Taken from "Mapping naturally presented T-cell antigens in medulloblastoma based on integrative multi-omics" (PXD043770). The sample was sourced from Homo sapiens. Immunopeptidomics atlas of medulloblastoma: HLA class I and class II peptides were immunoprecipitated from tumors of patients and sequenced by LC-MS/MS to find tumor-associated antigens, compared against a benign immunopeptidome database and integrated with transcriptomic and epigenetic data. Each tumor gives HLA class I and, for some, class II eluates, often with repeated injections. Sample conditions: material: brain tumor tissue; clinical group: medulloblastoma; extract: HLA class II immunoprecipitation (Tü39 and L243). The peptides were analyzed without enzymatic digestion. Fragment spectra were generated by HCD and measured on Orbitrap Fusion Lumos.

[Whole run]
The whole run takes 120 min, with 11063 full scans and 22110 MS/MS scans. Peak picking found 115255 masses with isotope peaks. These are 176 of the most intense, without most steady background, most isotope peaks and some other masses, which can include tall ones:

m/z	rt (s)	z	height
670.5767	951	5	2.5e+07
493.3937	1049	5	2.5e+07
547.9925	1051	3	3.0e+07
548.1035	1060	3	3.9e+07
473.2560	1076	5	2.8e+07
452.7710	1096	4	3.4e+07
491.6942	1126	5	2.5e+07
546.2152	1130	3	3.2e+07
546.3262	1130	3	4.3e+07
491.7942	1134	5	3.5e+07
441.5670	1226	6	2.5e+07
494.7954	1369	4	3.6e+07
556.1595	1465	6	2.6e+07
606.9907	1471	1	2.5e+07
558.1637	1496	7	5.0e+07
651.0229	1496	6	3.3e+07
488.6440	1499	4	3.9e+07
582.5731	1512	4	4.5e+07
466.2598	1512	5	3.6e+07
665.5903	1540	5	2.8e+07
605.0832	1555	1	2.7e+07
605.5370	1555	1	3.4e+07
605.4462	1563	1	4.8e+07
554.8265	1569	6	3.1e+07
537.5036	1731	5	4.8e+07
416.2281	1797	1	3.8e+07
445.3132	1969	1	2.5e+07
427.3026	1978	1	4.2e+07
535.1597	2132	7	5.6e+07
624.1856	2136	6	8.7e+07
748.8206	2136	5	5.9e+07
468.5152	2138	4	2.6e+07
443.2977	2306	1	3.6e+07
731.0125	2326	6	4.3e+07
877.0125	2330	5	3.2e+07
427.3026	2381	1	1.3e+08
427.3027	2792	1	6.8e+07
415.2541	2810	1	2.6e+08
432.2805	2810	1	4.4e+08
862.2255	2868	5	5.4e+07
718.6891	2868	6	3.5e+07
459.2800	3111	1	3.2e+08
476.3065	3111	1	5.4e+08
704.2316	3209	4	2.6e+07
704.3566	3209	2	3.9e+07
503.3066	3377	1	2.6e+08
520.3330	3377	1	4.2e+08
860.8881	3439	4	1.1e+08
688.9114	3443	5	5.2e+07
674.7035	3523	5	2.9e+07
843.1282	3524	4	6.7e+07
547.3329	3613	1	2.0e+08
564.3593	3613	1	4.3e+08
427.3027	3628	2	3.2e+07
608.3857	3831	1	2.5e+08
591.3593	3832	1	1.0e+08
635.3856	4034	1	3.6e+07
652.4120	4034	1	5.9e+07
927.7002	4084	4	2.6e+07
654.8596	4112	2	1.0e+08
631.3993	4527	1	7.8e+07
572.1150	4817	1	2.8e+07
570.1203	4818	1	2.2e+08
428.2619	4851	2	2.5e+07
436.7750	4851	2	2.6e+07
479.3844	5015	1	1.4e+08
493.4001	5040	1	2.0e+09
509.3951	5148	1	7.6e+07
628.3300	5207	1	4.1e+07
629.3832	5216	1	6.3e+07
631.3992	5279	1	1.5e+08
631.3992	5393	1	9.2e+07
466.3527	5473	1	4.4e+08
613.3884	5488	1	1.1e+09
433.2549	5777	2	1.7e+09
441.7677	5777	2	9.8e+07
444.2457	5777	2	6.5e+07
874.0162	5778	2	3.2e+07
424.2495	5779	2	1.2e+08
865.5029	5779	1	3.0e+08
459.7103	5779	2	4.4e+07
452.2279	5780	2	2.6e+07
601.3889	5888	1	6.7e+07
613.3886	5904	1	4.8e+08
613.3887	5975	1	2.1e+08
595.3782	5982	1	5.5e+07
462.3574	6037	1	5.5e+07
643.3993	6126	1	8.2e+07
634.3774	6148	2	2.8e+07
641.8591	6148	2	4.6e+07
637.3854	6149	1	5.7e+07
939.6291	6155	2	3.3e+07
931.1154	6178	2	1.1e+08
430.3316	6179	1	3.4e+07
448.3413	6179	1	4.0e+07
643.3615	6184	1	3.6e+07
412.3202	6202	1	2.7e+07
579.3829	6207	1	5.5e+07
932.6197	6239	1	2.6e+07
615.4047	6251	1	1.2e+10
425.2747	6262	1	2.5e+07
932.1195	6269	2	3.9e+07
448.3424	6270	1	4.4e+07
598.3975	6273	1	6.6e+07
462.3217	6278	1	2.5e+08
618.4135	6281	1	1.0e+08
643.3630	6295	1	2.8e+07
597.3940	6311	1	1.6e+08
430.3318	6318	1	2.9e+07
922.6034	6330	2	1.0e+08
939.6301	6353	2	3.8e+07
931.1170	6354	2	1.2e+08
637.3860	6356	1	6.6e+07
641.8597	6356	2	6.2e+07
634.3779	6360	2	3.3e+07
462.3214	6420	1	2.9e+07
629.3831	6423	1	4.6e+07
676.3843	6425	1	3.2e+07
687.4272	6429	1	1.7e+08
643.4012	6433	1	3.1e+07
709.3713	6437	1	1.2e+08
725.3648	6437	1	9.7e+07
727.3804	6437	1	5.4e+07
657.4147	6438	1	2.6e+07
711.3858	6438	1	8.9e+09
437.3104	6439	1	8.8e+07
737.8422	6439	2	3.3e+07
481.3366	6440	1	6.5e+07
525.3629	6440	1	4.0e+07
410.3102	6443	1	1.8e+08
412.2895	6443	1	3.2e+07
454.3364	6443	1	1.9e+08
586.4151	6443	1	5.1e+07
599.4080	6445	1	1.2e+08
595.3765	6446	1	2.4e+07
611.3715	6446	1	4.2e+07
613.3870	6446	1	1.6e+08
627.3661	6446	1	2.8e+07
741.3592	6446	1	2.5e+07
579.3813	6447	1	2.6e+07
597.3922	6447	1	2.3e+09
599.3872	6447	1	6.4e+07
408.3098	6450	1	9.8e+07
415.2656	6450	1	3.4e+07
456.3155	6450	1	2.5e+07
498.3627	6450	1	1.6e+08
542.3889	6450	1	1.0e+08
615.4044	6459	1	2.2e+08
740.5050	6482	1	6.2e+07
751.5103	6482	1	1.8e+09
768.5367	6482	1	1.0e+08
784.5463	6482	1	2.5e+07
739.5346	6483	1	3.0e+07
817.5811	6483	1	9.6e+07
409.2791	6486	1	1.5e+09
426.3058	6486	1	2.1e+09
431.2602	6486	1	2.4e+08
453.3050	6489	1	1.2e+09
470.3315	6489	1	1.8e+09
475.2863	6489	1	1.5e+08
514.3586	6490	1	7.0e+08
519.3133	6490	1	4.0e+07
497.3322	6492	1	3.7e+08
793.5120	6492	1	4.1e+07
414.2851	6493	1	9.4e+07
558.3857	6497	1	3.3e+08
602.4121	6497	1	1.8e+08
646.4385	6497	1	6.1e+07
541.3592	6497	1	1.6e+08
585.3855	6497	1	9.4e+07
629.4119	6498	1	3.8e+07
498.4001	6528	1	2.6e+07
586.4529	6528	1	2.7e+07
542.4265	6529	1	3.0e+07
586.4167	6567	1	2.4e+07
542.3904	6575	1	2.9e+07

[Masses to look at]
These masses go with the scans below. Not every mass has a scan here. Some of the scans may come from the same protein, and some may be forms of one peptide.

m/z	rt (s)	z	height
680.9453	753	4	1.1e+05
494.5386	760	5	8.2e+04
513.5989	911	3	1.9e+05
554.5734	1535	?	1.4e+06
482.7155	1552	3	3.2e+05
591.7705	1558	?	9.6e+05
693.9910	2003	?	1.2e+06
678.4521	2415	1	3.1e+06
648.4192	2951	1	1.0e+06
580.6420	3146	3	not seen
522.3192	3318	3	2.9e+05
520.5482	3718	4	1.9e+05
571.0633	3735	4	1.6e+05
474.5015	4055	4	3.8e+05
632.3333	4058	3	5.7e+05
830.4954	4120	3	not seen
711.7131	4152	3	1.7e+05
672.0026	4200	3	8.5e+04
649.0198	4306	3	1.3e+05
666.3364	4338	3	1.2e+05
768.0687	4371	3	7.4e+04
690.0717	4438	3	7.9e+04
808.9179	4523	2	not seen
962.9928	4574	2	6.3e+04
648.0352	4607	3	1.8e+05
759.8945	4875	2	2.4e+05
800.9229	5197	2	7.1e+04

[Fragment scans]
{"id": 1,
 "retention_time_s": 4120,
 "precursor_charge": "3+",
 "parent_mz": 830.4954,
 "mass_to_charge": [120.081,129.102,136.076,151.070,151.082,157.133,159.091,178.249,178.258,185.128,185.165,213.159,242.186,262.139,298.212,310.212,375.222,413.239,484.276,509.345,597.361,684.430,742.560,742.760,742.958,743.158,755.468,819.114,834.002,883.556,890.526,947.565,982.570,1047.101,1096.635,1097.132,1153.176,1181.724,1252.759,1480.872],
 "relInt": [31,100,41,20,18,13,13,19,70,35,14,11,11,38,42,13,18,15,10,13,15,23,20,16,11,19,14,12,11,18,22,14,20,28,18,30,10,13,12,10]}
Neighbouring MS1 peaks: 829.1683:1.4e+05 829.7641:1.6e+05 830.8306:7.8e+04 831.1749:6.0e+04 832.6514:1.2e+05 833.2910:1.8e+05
Fragment annotation:
* 262.139 = y(2) +KD
* 375.222 = y(3) +L
* 684.430 = y(6) +PLV
* 755.468 = y(7) +A
* 883.556 = y(8) +K
* 1181.724 = y(11) +AQV
* 1252.759 = y(12) +A
* 1480.872 = y(14) +EV
* 890.526 = y(17)++ +NGK
* 982.570 = y(19)++ +AL
* 1047.101 = y(20)++ +E
* 1096.635 = y(21)++ +V
* 1153.176 = y(22)++ +I
* 185.128 = b(2) +LA
* 298.212 = b(3) +I
* 597.361 = b(6) +VEA
* 157.133 = a(2)
* 310.212 = int(PLV)
* 413.239 = int(AIVE)
* 1097.132 = y(21)++ isotope
Hits:
1. LAIVEALNGKEVAAQVKAPLVLKD (99%)
Protein: Parkinson disease protein 7 (PARK7, Q99497)

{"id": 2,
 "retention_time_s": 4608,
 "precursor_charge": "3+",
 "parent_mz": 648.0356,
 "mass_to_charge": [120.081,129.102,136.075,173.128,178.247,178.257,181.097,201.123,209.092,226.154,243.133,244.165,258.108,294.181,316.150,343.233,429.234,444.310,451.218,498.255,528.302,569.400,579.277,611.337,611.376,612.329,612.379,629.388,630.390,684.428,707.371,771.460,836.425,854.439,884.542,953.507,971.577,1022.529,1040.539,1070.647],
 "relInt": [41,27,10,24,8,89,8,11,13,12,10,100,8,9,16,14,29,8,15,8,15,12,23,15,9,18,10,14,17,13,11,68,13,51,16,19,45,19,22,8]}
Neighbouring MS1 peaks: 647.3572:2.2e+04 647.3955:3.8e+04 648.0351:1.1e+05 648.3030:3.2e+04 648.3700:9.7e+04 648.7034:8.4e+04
Fragment annotation:
* 244.165 = y(2) +PK
* 343.233 = y(3) +V
* 569.400 = y(5) +LL
* 684.428 = y(6) +D
* 771.460 = y(7) +S
* 884.542 = y(8) +I
* 971.577 = y(9) +S
* 1070.647 = y(10) +V
* 129.102 = y(1)-H2O
* 226.154 = y(2)-H2O
* 209.092 = b(2)-H2O
* 451.218 = b(4)-H2O
* 579.277 = b(5)-H2O
* 707.371 = b(6)-H2O
* 854.439 = b(7)-H2O
* 953.507 = b(8)-H2O
* 1040.539 = b(9)-H2O
* 173.128 = int(SI-CO)
* 201.123 = int(SI)
* 243.133 = int(IE)
* 258.108 = int(EQ)
* 316.150 = int(ISD)
* 429.234 = int(ISDL)
* 120.081 = immonium F
Hits:
1. EPIEQKFVSISDLLVPK (99%)
Protein: Rab GDP dissociation inhibitor beta (GDI2, P50395)

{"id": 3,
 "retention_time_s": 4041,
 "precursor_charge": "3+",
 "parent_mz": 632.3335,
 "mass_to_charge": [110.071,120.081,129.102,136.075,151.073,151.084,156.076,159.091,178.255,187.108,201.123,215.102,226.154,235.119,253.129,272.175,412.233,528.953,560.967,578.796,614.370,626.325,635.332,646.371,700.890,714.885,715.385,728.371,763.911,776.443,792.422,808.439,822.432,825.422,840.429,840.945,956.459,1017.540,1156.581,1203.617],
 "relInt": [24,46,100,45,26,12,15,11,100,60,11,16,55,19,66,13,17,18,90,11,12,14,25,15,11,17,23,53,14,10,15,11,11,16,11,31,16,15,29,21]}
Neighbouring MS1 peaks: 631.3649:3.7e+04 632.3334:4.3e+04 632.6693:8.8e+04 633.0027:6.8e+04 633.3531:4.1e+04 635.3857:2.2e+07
Fragment annotation:
* 156.076 = y(1) +H
* 253.129 = y(2) +P
* 825.422 = y(7)
* 956.459 = y(8) +M
* 1156.581 = y(10) +SI
* 578.796 = y(10)++
* 635.332 = y(11)++ +I
* 728.371 = y(12)++ +W
* 792.422 = y(13)++ +K
* 840.945 = y(14)++ +P
* 560.967 = y(14)+++
* 215.102 = b(2) +DV
* 626.325 = b(5) +PKW
* 235.119 = y(2)-H2O
* 808.439 = b(7)-H2O
* 187.108 = a(2)
* 412.233 = int(PKW)
* 110.071 = immonium H
* 159.091 = immonium W
Hits:
1. DVPKWISIMTERSVPH (99%)
Protein: Annexin A2 (ANXA2, P07355) (or a close relative)

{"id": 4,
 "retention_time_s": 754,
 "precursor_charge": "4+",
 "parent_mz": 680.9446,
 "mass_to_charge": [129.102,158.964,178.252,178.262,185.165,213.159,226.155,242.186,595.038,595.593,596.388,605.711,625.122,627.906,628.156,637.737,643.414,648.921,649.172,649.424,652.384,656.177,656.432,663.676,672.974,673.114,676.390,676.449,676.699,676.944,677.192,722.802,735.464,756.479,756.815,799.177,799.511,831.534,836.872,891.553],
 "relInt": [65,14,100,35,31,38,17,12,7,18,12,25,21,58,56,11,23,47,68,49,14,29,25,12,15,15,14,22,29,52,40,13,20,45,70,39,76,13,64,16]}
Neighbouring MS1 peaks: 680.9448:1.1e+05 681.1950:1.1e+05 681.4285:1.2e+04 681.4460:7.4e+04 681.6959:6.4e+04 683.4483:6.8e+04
Fragment annotation:
* 891.553 = y(15)++
* 722.802 = y(18)+++ +KKK
* 756.479 = y(19)+++ +T
* 799.177 = y(20)+++ +K
* 836.872 = y(21)+++ +L
* 627.906 = y(21)++++
* 656.177 = y(22)++++ +L
* 213.159 = b(2) +VL
* 129.102 = y(1)-H2O
* 185.165 = a(2)
* 628.156 = y(21)++++ isotope
* 656.432 = y(22)++++ isotope
* 756.815 = y(19)+++ isotope
* 799.511 = y(20)+++ isotope
Hits:
1. VLLKTKKKGQKKSGRPKKQRKQK (60%)
Protein: RNA-binding protein 34 (RBM34, P42696), if the peptide is right

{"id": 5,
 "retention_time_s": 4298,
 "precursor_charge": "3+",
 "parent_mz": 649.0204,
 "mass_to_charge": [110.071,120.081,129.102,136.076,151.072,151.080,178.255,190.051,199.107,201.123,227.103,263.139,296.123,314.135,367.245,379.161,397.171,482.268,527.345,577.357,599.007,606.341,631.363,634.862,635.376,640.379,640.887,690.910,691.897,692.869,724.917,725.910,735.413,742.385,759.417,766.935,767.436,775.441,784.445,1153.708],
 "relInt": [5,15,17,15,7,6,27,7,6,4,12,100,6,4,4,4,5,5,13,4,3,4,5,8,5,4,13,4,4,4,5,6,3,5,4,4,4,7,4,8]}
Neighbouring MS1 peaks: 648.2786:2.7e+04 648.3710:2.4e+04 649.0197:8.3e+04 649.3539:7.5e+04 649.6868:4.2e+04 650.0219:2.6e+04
Fragment annotation:
* 263.139 = y(2) +PF
* 482.268 = b(4)
* 742.385 = b(6) +PY
* 634.862 = b(11)++
* 199.107 = int(TP)
* 201.123 = int(LS)
* 227.103 = int(PE)
* 296.123 = int(PES-H2O)
* 314.135 = int(PES)
* 367.245 = int(PRL)
* 120.081 = immonium F
* 136.076 = immonium Y
Hits:
1. DPRLPYKVLSVPESTPF (80%)
Protein: Ubiquitin-fold modifier 1 (UFM1, P61960), if the peptide is right

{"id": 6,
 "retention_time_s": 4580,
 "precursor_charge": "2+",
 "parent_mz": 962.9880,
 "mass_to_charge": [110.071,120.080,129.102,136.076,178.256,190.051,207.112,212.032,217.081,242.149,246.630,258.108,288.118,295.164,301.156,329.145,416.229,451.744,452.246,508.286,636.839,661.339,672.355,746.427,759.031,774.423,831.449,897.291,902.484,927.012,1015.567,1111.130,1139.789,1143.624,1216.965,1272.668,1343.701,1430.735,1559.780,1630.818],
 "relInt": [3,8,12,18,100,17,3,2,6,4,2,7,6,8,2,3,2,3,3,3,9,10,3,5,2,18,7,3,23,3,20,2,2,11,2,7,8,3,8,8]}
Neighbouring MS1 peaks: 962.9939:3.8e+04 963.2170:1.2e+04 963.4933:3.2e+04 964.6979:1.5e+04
Fragment annotation:
* 295.164 = y(2) +YL
* 661.339 = b(6)
* 774.423 = b(7) +I
* 831.449 = b(8) +G
* 902.484 = b(9) +A
* 451.744 = b(9)++
* 1015.567 = b(10) +L
* 508.286 = b(10)++
* 1143.624 = b(11) +Q
* 1272.668 = b(12) +E
* 636.839 = b(12)++
* 1343.701 = b(13) +A
* 672.355 = b(13)++
* 1430.735 = b(14) +S
* 1559.780 = b(15) +E
* 1630.818 = b(16) +A
* 746.427 = a(7)
* 217.081 = int(SE)
* 242.149 = int(LQ)
* 258.108 = int(QE)
* 288.118 = int(EAS)
* 329.145 = int(QEA)
* 120.080 = immonium F
* 136.076 = immonium Y
Hits:
1. RFQSAAIGALQEASEAYL (99%)
Protein: Histone H3.3 (H3-3A, P84243) (or a close relative)

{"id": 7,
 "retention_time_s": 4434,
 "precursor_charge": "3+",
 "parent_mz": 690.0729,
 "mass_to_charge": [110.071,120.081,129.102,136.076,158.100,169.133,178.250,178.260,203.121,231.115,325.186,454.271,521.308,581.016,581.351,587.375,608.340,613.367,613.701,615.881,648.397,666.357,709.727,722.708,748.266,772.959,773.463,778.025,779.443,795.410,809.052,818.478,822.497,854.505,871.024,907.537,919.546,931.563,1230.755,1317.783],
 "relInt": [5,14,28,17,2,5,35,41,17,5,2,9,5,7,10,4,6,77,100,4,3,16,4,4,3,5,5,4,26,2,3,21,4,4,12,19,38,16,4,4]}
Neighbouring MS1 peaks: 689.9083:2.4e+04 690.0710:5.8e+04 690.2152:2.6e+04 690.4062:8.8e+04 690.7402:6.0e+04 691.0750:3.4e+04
Fragment annotation:
* 666.357 = y(6)
* 779.443 = y(7) +L
* 907.537 = y(8) +K
* 454.271 = y(8)++
* 1230.755 = y(11) +PLI
* 615.881 = y(11)++
* 1317.783 = y(12) +S
* 772.959 = y(14)++ +QV
* 822.497 = y(15)++ +V
* 871.024 = y(16)++ +P
* 581.016 = y(16)+++
* 919.546 = y(17)++ +P
* 613.367 = y(17)+++
* 231.115 = b(2) +MV
* 203.121 = a(2)
* 325.186 = int(PVQ)
* 521.308 = int(PPVQV)
* 608.340 = int(PPVQVS)
* 136.076 = immonium Y
* 581.351 = y(16)+++ isotope
* 613.701 = y(17)+++ isotope
* 773.463 = y(14)++ isotope
Hits:
1. MVPPVQVSPLIKLGRYSAL (99%)
Protein: ATP synthase F(0) complex subunit e, mitochondrial (ATP5ME, P56385)

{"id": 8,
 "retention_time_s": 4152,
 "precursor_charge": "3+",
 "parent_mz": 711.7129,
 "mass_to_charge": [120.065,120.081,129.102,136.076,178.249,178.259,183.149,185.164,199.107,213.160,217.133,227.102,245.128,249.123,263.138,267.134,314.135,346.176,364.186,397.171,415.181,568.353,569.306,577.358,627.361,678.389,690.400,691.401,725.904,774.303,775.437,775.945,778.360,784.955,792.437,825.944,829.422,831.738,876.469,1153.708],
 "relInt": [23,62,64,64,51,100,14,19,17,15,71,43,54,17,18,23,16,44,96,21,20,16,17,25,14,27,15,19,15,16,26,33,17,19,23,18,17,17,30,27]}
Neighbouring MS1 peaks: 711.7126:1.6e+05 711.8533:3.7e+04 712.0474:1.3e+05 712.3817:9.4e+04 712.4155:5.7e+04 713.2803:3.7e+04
Fragment annotation:
* 120.065 = y(1) +T
* 267.134 = y(2) +F
* 364.186 = y(3) +P
* 778.360 = y(7)
* 569.306 = b(5)
* 829.422 = b(7) +PY
* 678.389 = b(12)++
* 249.123 = y(2)-H2O
* 346.176 = y(3)-H2O
* 825.944 = b(15)-H2O++
* 876.469 = b(16)-H2O++
* 314.135 = int(PES)
* 415.181 = int(PEST)
* 627.361 = int(PRLPY)
* 120.081 = immonium F
* 136.076 = immonium Y
Hits:
1. SDPRLPYKVLSVPESTPFT (90%)
Protein: Ubiquitin-fold modifier 1 (UFM1, P61960)

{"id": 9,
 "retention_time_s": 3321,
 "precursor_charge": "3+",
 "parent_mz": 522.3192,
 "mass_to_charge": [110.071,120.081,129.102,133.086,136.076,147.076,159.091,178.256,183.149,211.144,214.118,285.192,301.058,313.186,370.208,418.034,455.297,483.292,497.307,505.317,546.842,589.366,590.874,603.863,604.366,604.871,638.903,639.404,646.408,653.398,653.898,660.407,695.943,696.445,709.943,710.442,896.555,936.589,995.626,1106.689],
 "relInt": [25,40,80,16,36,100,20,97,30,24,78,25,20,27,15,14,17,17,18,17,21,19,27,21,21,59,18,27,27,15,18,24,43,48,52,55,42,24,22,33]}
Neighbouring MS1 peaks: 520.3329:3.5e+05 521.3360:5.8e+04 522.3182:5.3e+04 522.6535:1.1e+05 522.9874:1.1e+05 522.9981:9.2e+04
Fragment annotation:
* 147.076 = y(2) +AG
* 214.118 = b(3) +GGV
* 313.186 = b(4) +V
* 370.208 = b(5) +G
* 483.292 = b(6) +I
* 604.871 = b(13)++
* 653.398 = b(14)++ +P
* 709.943 = b(15)++ +L
* 589.366 = y(12)-H2O++
* 285.192 = a(4)
* 455.297 = a(6)
* 653.898 = b(14)++ isotope
* 710.442 = b(15)++ isotope
Hits:
1. GGVVGIKVDKGVVPLAG (99%)
Protein: Fructose-bisphosphate aldolase A (ALDOA, P04075)

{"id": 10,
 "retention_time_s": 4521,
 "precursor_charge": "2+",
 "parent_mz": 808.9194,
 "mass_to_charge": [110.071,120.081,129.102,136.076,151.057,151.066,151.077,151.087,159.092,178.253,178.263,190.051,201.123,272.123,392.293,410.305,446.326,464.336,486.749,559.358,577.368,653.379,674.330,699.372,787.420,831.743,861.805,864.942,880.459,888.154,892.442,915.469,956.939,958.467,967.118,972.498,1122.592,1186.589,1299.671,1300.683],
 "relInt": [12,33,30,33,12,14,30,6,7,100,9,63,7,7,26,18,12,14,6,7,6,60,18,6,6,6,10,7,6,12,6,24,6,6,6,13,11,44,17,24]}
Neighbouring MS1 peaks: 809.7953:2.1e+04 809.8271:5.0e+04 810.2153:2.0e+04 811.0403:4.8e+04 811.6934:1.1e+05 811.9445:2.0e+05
Fragment annotation:
* 674.330 = b(6)
* 787.420 = b(7) +L
* 915.469 = b(8) +Q
* 972.498 = b(9) +G
* 486.749 = b(9)++
* 1186.589 = b(11) +VD
* 1299.671 = b(12) +L
* 1122.592 = b(11)-CH4SO
* 1300.683 = b(12) isotope
Hits:
1. DARALM(+15.99)LQGVDLLAD (90%)
Protein: 60 kDa heat shock protein, mitochondrial (HSPD1, P10809)

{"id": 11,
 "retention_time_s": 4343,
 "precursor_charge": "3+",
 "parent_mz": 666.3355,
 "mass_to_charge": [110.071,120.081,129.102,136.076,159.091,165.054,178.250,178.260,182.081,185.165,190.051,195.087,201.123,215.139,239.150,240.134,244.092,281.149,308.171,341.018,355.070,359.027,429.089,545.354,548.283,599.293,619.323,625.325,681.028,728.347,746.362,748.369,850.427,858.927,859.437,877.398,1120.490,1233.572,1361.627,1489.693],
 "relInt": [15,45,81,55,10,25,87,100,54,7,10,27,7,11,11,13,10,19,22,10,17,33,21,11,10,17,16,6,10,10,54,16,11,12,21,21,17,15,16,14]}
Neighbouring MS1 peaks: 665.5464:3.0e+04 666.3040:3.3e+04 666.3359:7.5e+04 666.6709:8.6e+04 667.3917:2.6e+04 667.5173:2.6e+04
Fragment annotation:
* 182.081 = y(1) +Y
* 281.149 = y(2) +V
* 195.087 = b(2) +GH
* 308.171 = b(3) +L
* 599.293 = b(6) +SFG
* 746.362 = b(7) +F
* 877.398 = b(8) +M
* 1120.490 = b(10) +QD
* 1233.572 = b(11) +L
* 1361.627 = b(12) +Q
* 1489.693 = b(13) +Q
* 858.927 = b(15)++ +KV
* 728.347 = b(7)-H2O
* 201.123 = int(LS)
* 244.092 = int(QD)
* 110.071 = immonium H
* 120.081 = immonium F
* 136.076 = immonium Y
Hits:
1. GHLSFGFMQDLQQKVVY (99%)
Protein: Macrosialin (CD68, P34810)

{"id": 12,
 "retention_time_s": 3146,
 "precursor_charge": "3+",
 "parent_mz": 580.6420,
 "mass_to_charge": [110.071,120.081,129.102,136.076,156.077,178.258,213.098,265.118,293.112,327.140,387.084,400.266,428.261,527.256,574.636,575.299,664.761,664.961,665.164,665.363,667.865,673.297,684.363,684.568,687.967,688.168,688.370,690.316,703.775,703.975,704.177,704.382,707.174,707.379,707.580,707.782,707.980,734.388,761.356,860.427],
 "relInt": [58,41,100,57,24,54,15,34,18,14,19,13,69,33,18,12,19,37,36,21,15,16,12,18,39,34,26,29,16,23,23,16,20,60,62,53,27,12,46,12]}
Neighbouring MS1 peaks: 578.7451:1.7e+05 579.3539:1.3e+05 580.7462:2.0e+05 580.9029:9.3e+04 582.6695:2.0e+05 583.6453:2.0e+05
Fragment annotation:
* 156.077 = y(1) +H
* 213.098 = y(2) +G
* 327.140 = y(3) +N
* 527.256 = y(5) +SL
* 690.316 = y(6) +Y
* 761.356 = y(7) +A
* 860.427 = y(8) +V
* 667.865 = y(12)++
* 293.112 = b(2) +EY
* 673.297 = y(6)-NH3
* 734.388 = b(6)-H2O
* 265.118 = a(2)
* 574.636 = precursor-H2O+++
* 110.071 = immonium H
* 120.081 = immonium F
* 136.076 = immonium Y
Hits:
1. EYLKAFKVAYSLNGH (99%)
Protein: Lactadherin (MFGE8, Q08431)

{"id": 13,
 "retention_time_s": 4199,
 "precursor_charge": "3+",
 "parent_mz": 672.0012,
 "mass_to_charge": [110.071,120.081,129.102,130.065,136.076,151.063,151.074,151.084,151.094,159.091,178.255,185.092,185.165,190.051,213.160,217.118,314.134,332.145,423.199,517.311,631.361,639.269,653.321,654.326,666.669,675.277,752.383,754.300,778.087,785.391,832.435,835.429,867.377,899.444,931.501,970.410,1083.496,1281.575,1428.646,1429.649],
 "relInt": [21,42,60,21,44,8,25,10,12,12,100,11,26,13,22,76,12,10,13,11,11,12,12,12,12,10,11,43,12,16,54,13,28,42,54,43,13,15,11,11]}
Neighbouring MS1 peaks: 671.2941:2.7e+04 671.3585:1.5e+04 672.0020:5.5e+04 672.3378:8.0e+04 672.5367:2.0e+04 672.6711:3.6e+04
Fragment annotation:
* 217.118 = y(2) +PT
* 332.145 = y(3) +D
* 970.410 = y(9)
* 1083.496 = y(10) +I
* 517.311 = b(5)
* 832.435 = b(7) +WE
* 931.501 = b(8) +V
* 785.391 = b(14)++
* 899.444 = b(16)++ +ID
* 314.134 = y(3)-H2O
* 185.165 = int(VI-CO)
* 213.160 = int(VI)
* 423.199 = int(HGID)
* 110.071 = immonium H
* 120.081 = immonium F
* 159.091 = immonium W
Hits:
1. IGAKFWEVISDEHGIDPT (90%)
Protein: Tubulin beta-4A chain (TUBB4A, P04350) (or a close relative)

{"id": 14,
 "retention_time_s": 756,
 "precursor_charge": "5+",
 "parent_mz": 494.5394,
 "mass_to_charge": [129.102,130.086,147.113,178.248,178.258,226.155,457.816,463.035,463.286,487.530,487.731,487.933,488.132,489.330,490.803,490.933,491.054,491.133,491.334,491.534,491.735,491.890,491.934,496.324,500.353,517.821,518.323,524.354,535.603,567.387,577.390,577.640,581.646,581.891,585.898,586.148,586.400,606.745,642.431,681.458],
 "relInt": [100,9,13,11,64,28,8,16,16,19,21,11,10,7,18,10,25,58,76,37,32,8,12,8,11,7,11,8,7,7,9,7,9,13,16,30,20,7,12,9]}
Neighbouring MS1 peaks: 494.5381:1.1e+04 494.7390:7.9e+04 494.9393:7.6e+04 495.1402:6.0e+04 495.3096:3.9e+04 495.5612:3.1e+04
Fragment annotation:
* 147.113 = y(1) +K
* 500.353 = y(4) +PKK
* 642.431 = y(6) +AA
* 681.458 = y(19)+++
* 524.354 = b(5)
* 129.102 = y(1)-H2O
* 130.086 = y(1)-NH3
* 490.933 = precursor-H2O^5
* 491.133 = precursor-NH3^5
* 491.334 = precursor-NH3^5 isotope
* 491.534 = precursor-NH3^5 2nd isotope
* 491.735 = precursor-NH3^5 3rd isotope
Hits:
1. KAVKPKAAKPKVVKPKKAAPKKK (60%)
Protein: Histone H1.2 (H1-2, P16403), if the peptide is right

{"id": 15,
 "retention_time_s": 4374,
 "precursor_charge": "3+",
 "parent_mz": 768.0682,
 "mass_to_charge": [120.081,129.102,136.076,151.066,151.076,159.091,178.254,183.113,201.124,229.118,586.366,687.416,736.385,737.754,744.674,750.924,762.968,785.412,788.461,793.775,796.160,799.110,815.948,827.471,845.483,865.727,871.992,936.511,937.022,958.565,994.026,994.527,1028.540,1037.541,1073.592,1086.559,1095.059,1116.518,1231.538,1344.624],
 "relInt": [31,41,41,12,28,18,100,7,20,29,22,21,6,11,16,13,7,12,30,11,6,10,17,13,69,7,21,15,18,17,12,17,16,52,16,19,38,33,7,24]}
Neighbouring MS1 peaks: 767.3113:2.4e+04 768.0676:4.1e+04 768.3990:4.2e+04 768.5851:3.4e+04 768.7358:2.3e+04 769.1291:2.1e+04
Fragment annotation:
* 586.366 = y(5)
* 687.416 = y(6) +T
* 788.461 = y(7) +T
* 845.483 = y(8) +G
* 958.565 = y(9) +L
* 1073.592 = y(10) +D
* 750.924 = y(14)++
* 871.992 = y(16)++ +LE
* 936.511 = y(17)++ +E
* 994.026 = y(18)++ +D
* 1037.541 = y(19)++ +S
* 1095.059 = y(20)++ +D
* 229.118 = b(2) +LD
* 1116.518 = b(10)
* 1344.624 = b(12) +ID
* 827.471 = y(8)-H2O
* 1028.540 = y(19)-H2O++
* 201.124 = a(2)
* 994.527 = y(18)++ isotope
Hits:
1. LDSDELERTGIDLGTTGRLQL (99%)
Protein: RNA-binding protein 39 (RBM39, Q14498)

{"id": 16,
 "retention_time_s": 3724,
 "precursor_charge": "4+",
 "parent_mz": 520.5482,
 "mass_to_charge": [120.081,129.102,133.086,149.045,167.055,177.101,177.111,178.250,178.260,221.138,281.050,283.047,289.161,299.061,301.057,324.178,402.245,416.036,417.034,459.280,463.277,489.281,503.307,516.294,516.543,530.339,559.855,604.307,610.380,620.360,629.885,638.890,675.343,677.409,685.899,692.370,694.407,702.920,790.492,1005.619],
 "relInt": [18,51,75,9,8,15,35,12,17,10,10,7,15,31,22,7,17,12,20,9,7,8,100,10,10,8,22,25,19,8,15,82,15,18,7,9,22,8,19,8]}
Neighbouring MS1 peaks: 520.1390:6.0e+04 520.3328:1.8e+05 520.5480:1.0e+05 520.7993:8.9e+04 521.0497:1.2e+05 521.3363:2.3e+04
Fragment annotation:
* 289.161 = y(3) +GGR
* 402.245 = y(4) +L
* 530.339 = y(5) +K
* 677.409 = y(6) +F
* 790.492 = y(7) +I
* 1005.619 = y(9) +SK
* 559.855 = y(10)++ +L
* 610.380 = y(11)++ +T
* 638.890 = y(12)++ +G
* 702.920 = y(13)++ +Q
* 489.281 = b(5)
* 604.307 = b(6) +D
* 675.343 = b(7) +A
* 629.885 = y(12)-H2O++
* 694.407 = y(13)-NH3++
* 177.101 = a(2)
* 516.294 = precursor-NH3++++
* 120.081 = immonium F
* 516.543 = precursor-NH3++++ isotope
Hits:
1. GFKGVDAQGTLSKIFKLGGR (99%)
Protein: Myelin basic protein (MBP, P02686)

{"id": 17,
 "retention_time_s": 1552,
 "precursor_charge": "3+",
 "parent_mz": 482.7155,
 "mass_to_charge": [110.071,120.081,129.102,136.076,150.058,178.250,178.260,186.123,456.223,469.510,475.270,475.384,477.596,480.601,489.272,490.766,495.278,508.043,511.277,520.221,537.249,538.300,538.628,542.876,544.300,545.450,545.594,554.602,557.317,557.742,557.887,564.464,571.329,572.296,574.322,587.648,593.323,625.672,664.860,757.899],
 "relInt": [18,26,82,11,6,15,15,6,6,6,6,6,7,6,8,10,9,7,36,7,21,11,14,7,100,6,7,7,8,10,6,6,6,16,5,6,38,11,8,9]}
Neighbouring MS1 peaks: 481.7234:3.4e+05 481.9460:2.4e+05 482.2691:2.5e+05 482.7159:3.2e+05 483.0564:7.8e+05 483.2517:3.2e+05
Fragment annotation: no assignments
Hits: no confident match

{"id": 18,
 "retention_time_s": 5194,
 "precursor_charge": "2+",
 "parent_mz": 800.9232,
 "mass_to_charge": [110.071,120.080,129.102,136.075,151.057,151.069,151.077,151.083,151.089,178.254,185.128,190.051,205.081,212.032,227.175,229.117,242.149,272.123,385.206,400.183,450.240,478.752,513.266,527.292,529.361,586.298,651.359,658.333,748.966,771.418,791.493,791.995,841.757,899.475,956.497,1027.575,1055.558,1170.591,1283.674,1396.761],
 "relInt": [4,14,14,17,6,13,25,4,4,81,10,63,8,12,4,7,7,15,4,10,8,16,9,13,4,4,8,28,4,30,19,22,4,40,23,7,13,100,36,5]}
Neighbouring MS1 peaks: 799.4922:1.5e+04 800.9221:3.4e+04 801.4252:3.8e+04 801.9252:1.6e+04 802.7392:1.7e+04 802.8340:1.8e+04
Against scan 10, this peptide measures about 15.99 Da lighter. Moved by the same mass, divided by the ion's charge: that scan's b(6) to 658.333, b(7) to 771.418, b(8) to 899.475, b(9) to 956.497, b(9)++ to 478.752.
Fragment annotation:
* 205.081 = y(2) +AD
* 527.292 = b(5)
* 658.333 = b(6) +M
* 771.418 = b(7) +L
* 899.475 = b(8) +Q
* 450.240 = b(8)++
* 956.497 = b(9) +G
* 478.752 = b(9)++
* 1055.558 = b(10) +V
* 1170.591 = b(11) +D
* 1283.674 = b(12) +L
* 1396.761 = b(13) +L
* 1027.575 = a(10)
* 185.128 = int(AL)
* 227.175 = int(LL)
* 229.117 = int(DL)
* 242.149 = int(LQ)
* 272.123 = int(GVD)
* 385.206 = int(GVDL)
* 400.183 = int(QGVD)
Hits:
1. DARALMLQGVDLLAD (99%)
Protein: 60 kDa heat shock protein, mitochondrial (HSPD1, P10809)

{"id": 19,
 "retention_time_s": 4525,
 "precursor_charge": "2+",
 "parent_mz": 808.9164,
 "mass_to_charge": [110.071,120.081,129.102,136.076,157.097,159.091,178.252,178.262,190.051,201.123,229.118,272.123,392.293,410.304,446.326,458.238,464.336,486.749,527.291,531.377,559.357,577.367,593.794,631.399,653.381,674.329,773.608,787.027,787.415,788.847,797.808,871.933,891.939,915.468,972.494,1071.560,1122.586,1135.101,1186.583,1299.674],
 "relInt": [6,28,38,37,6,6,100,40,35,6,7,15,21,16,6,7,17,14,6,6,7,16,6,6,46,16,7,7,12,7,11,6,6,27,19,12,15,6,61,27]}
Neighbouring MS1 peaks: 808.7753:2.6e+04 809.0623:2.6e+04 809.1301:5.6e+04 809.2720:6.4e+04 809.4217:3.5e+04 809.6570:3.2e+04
Same precursor as scan 10 and at about the same time. The peaks in common include scan 10's b(6), b(7), b(8), b(9), b(9)++, b(11) and b(12).
Fragment annotation:
* 527.291 = b(5)
* 674.329 = b(6) +M(+15.99)
* 787.415 = b(7) +L
* 915.468 = b(8) +Q
* 458.238 = b(8)++
* 972.494 = b(9) +G
* 486.749 = b(9)++
* 1071.560 = b(10) +V
* 1186.583 = b(11) +D
* 593.794 = b(11)++
* 1299.674 = b(12) +L
* 1122.586 = b(11)-CH4SO
* 272.123 = int(GVD)
Hits:
1. DARALM(+15.99)LQGVDLLAD (99%)
Protein: 60 kDa heat shock protein, mitochondrial (HSPD1, P10809)

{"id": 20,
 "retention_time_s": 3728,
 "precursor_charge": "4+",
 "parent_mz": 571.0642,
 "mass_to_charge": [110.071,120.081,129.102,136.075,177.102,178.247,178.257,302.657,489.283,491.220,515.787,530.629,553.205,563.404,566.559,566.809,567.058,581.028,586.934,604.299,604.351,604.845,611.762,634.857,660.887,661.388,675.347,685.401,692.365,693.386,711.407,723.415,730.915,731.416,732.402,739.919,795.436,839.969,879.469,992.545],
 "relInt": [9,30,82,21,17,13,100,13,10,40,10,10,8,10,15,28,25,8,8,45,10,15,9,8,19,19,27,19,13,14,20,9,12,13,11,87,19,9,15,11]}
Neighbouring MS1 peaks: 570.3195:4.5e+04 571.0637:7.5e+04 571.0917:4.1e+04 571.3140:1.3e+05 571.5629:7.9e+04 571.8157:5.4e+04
Relative to scan 16, this peptide measures about 202.06 Da heavier. Shared peaks include scan 16's b(5), b(6) and b(7). Moved by the same mass, divided by the ion's charge: scan 16's y(3) to 491.220 (y(5) here), y(5) to 732.402 (y(7) here), y(6) to 879.469 (y(8) here), y(7) to 992.545 (y(9) here), y(10)++ to 660.887 (y(12)++ here).
Fragment annotation:
* 491.220 = y(5)
* 732.402 = y(7) +KL
* 879.469 = y(8) +F
* 992.545 = y(9) +I
* 604.351 = y(11)++ +SK
* 660.887 = y(12)++ +L
* 711.407 = y(13)++ +T
* 739.919 = y(14)++ +G
* 489.283 = b(5)
* 604.299 = b(6) +D
* 302.657 = b(6)++
* 675.347 = b(7) +A
* 730.915 = y(14)-H2O++
* 731.416 = y(14)-NH3++
* 795.436 = y(15)-NH3++
* 693.386 = b(14)-NH3++
* 177.102 = a(2)
* 566.559 = precursor-H2O++++
* 566.809 = precursor-NH3++++
* 120.081 = immonium F
* 567.058 = precursor-NH3++++ isotope
* 661.388 = y(12)++ isotope
Hits:
1. GFKGVDAQGTLSKIFKLGGRDS (99%)
Protein: Myelin basic protein (MBP, P02686)

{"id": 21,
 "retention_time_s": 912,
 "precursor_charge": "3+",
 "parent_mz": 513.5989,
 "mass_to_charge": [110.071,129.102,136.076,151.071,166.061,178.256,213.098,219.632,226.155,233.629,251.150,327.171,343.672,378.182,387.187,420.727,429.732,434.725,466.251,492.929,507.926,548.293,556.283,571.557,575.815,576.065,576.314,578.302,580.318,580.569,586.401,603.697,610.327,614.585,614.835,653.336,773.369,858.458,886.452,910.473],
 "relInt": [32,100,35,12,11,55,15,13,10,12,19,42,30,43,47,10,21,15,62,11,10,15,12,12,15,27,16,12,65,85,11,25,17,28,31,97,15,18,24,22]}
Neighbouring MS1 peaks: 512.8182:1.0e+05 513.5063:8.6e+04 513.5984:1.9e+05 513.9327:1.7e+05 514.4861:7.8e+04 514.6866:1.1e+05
Fragment annotation:
* 213.098 = y(2) +HG
* 556.283 = y(5) +QKS
* 653.336 = y(6) +P
* 327.171 = y(6)++
* 910.473 = y(9) +GSL
* 466.251 = b(4)
* 233.629 = b(4)++
* 343.672 = b(6)++ +YG
* 773.369 = b(7) +S
* 387.187 = b(7)++
* 886.452 = b(8) +L
* 378.182 = b(7)-H2O++
* 434.725 = b(8)-H2O++
* 858.458 = a(8)
* 507.926 = precursor-NH3+++
* 578.302 = int(PQKSH)
* 110.071 = immonium H
* 136.076 = immonium Y
Hits:
1. RTAHYGSLPQKSHG (99%)
Protein: Myelin basic protein (MBP, P02686)

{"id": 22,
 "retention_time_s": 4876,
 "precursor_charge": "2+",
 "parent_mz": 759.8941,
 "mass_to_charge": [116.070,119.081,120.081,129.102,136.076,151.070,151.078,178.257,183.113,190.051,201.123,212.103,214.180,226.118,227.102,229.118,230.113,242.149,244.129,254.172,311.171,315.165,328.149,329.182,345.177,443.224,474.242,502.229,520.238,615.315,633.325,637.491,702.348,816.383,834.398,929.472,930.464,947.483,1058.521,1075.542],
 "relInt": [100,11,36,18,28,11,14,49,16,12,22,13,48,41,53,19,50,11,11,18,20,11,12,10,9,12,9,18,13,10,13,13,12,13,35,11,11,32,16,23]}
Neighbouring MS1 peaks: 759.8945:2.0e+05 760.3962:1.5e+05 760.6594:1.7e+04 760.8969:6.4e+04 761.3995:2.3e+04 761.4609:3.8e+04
Fragment annotation:
* 116.070 = y(1) +P
* 244.129 = y(2) +Q
* 345.177 = y(3) +T
* 229.118 = b(2) +LD
* 520.238 = b(5) +FGS
* 633.325 = b(6) +L
* 834.398 = b(8) +SN
* 947.483 = b(9) +L
* 1075.542 = b(10) +Q
* 226.118 = y(2)-H2O
* 227.102 = y(2)-NH3
* 328.149 = y(3)-NH3
* 502.229 = b(5)-H2O
* 615.315 = b(6)-H2O
* 702.348 = b(7)-H2O
* 816.383 = b(8)-H2O
* 929.472 = b(9)-H2O
* 930.464 = b(9)-NH3
* 1058.521 = b(10)-NH3
* 201.123 = a(2)
* 212.103 = int(TQ-H2O)
* 230.113 = int(TQ)
* 242.149 = int(LQ)
* 311.171 = int(QVT-H2O)
* 315.165 = int(LSN)
* 329.182 = int(QVT)
* 443.224 = int(SNLQ)
* 120.081 = immonium F
Hits:
1. LDFGSLSNLQVTQP (99%)
Protein: Small ribosomal subunit protein eS17 (RPS17, P08708)

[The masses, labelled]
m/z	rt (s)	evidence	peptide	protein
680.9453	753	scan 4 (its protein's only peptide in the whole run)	VLLKTKKKGQKKSGRPKKQRKQK (uncertain)	RBM34, if the peptide is right (rests on one peptide)
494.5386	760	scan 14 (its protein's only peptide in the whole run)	KAVKPKAAKPKVVKPKKAAPKKK (uncertain)	H1-2, if the peptide is right (rests on one peptide)
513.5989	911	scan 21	RTAHYGSLPQKSHG	MBP
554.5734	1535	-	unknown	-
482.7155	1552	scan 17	unknown	-
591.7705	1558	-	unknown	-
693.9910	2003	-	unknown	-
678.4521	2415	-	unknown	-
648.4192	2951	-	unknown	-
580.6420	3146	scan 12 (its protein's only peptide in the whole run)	EYLKAFKVAYSLNGH	MFGE8 (rests on one peptide)
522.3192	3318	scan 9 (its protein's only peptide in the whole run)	GGVVGIKVDKGVVPLAG	ALDOA (rests on one peptide)
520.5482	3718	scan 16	GFKGVDAQGTLSKIFKLGGR	MBP
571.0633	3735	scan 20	GFKGVDAQGTLSKIFKLGGRDS	MBP
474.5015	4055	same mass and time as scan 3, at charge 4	DVPKWISIMTERSVPH	ANXA2 (or a close relative)
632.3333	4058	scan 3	DVPKWISIMTERSVPH	ANXA2 (or a close relative)
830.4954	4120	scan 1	LAIVEALNGKEVAAQVKAPLVLKD	PARK7
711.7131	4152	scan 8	SDPRLPYKVLSVPESTPFT	UFM1
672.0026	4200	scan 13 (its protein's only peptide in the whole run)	IGAKFWEVISDEHGIDPT	TUBB4A (or a close relative) (rests on one peptide)
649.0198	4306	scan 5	DPRLPYKVLSVPESTPF (uncertain)	UFM1, if the peptide is right
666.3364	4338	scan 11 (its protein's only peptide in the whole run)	GHLSFGFMQDLQQKVVY	CD68 (rests on one peptide)
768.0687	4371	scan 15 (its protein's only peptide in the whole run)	LDSDELERTGIDLGTTGRLQL	RBM39 (rests on one peptide)
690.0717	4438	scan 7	MVPPVQVSPLIKLGRYSAL	ATP5ME
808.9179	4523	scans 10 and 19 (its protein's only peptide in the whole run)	DARALM(+15.99)LQGVDLLAD	HSPD1 (rests on one peptide)
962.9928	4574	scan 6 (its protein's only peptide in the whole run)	RFQSAAIGALQEASEAYL	H3-3A (or a close relative) (rests on one peptide)
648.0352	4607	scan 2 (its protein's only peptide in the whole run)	EPIEQKFVSISDLLVPK	GDI2 (rests on one peptide)
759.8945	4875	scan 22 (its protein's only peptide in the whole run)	LDFGSLSNLQVTQP	RPS17 (rests on one peptide)
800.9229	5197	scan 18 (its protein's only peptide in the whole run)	DARALMLQGVDLLAD	HSPD1 (rests on one peptide)

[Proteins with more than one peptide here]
- Scans 16, 20 and 21: 3 peptides of Myelin basic protein (MBP, P02686). These scans cover residues 199-212 and 274-295 of its 304 residues.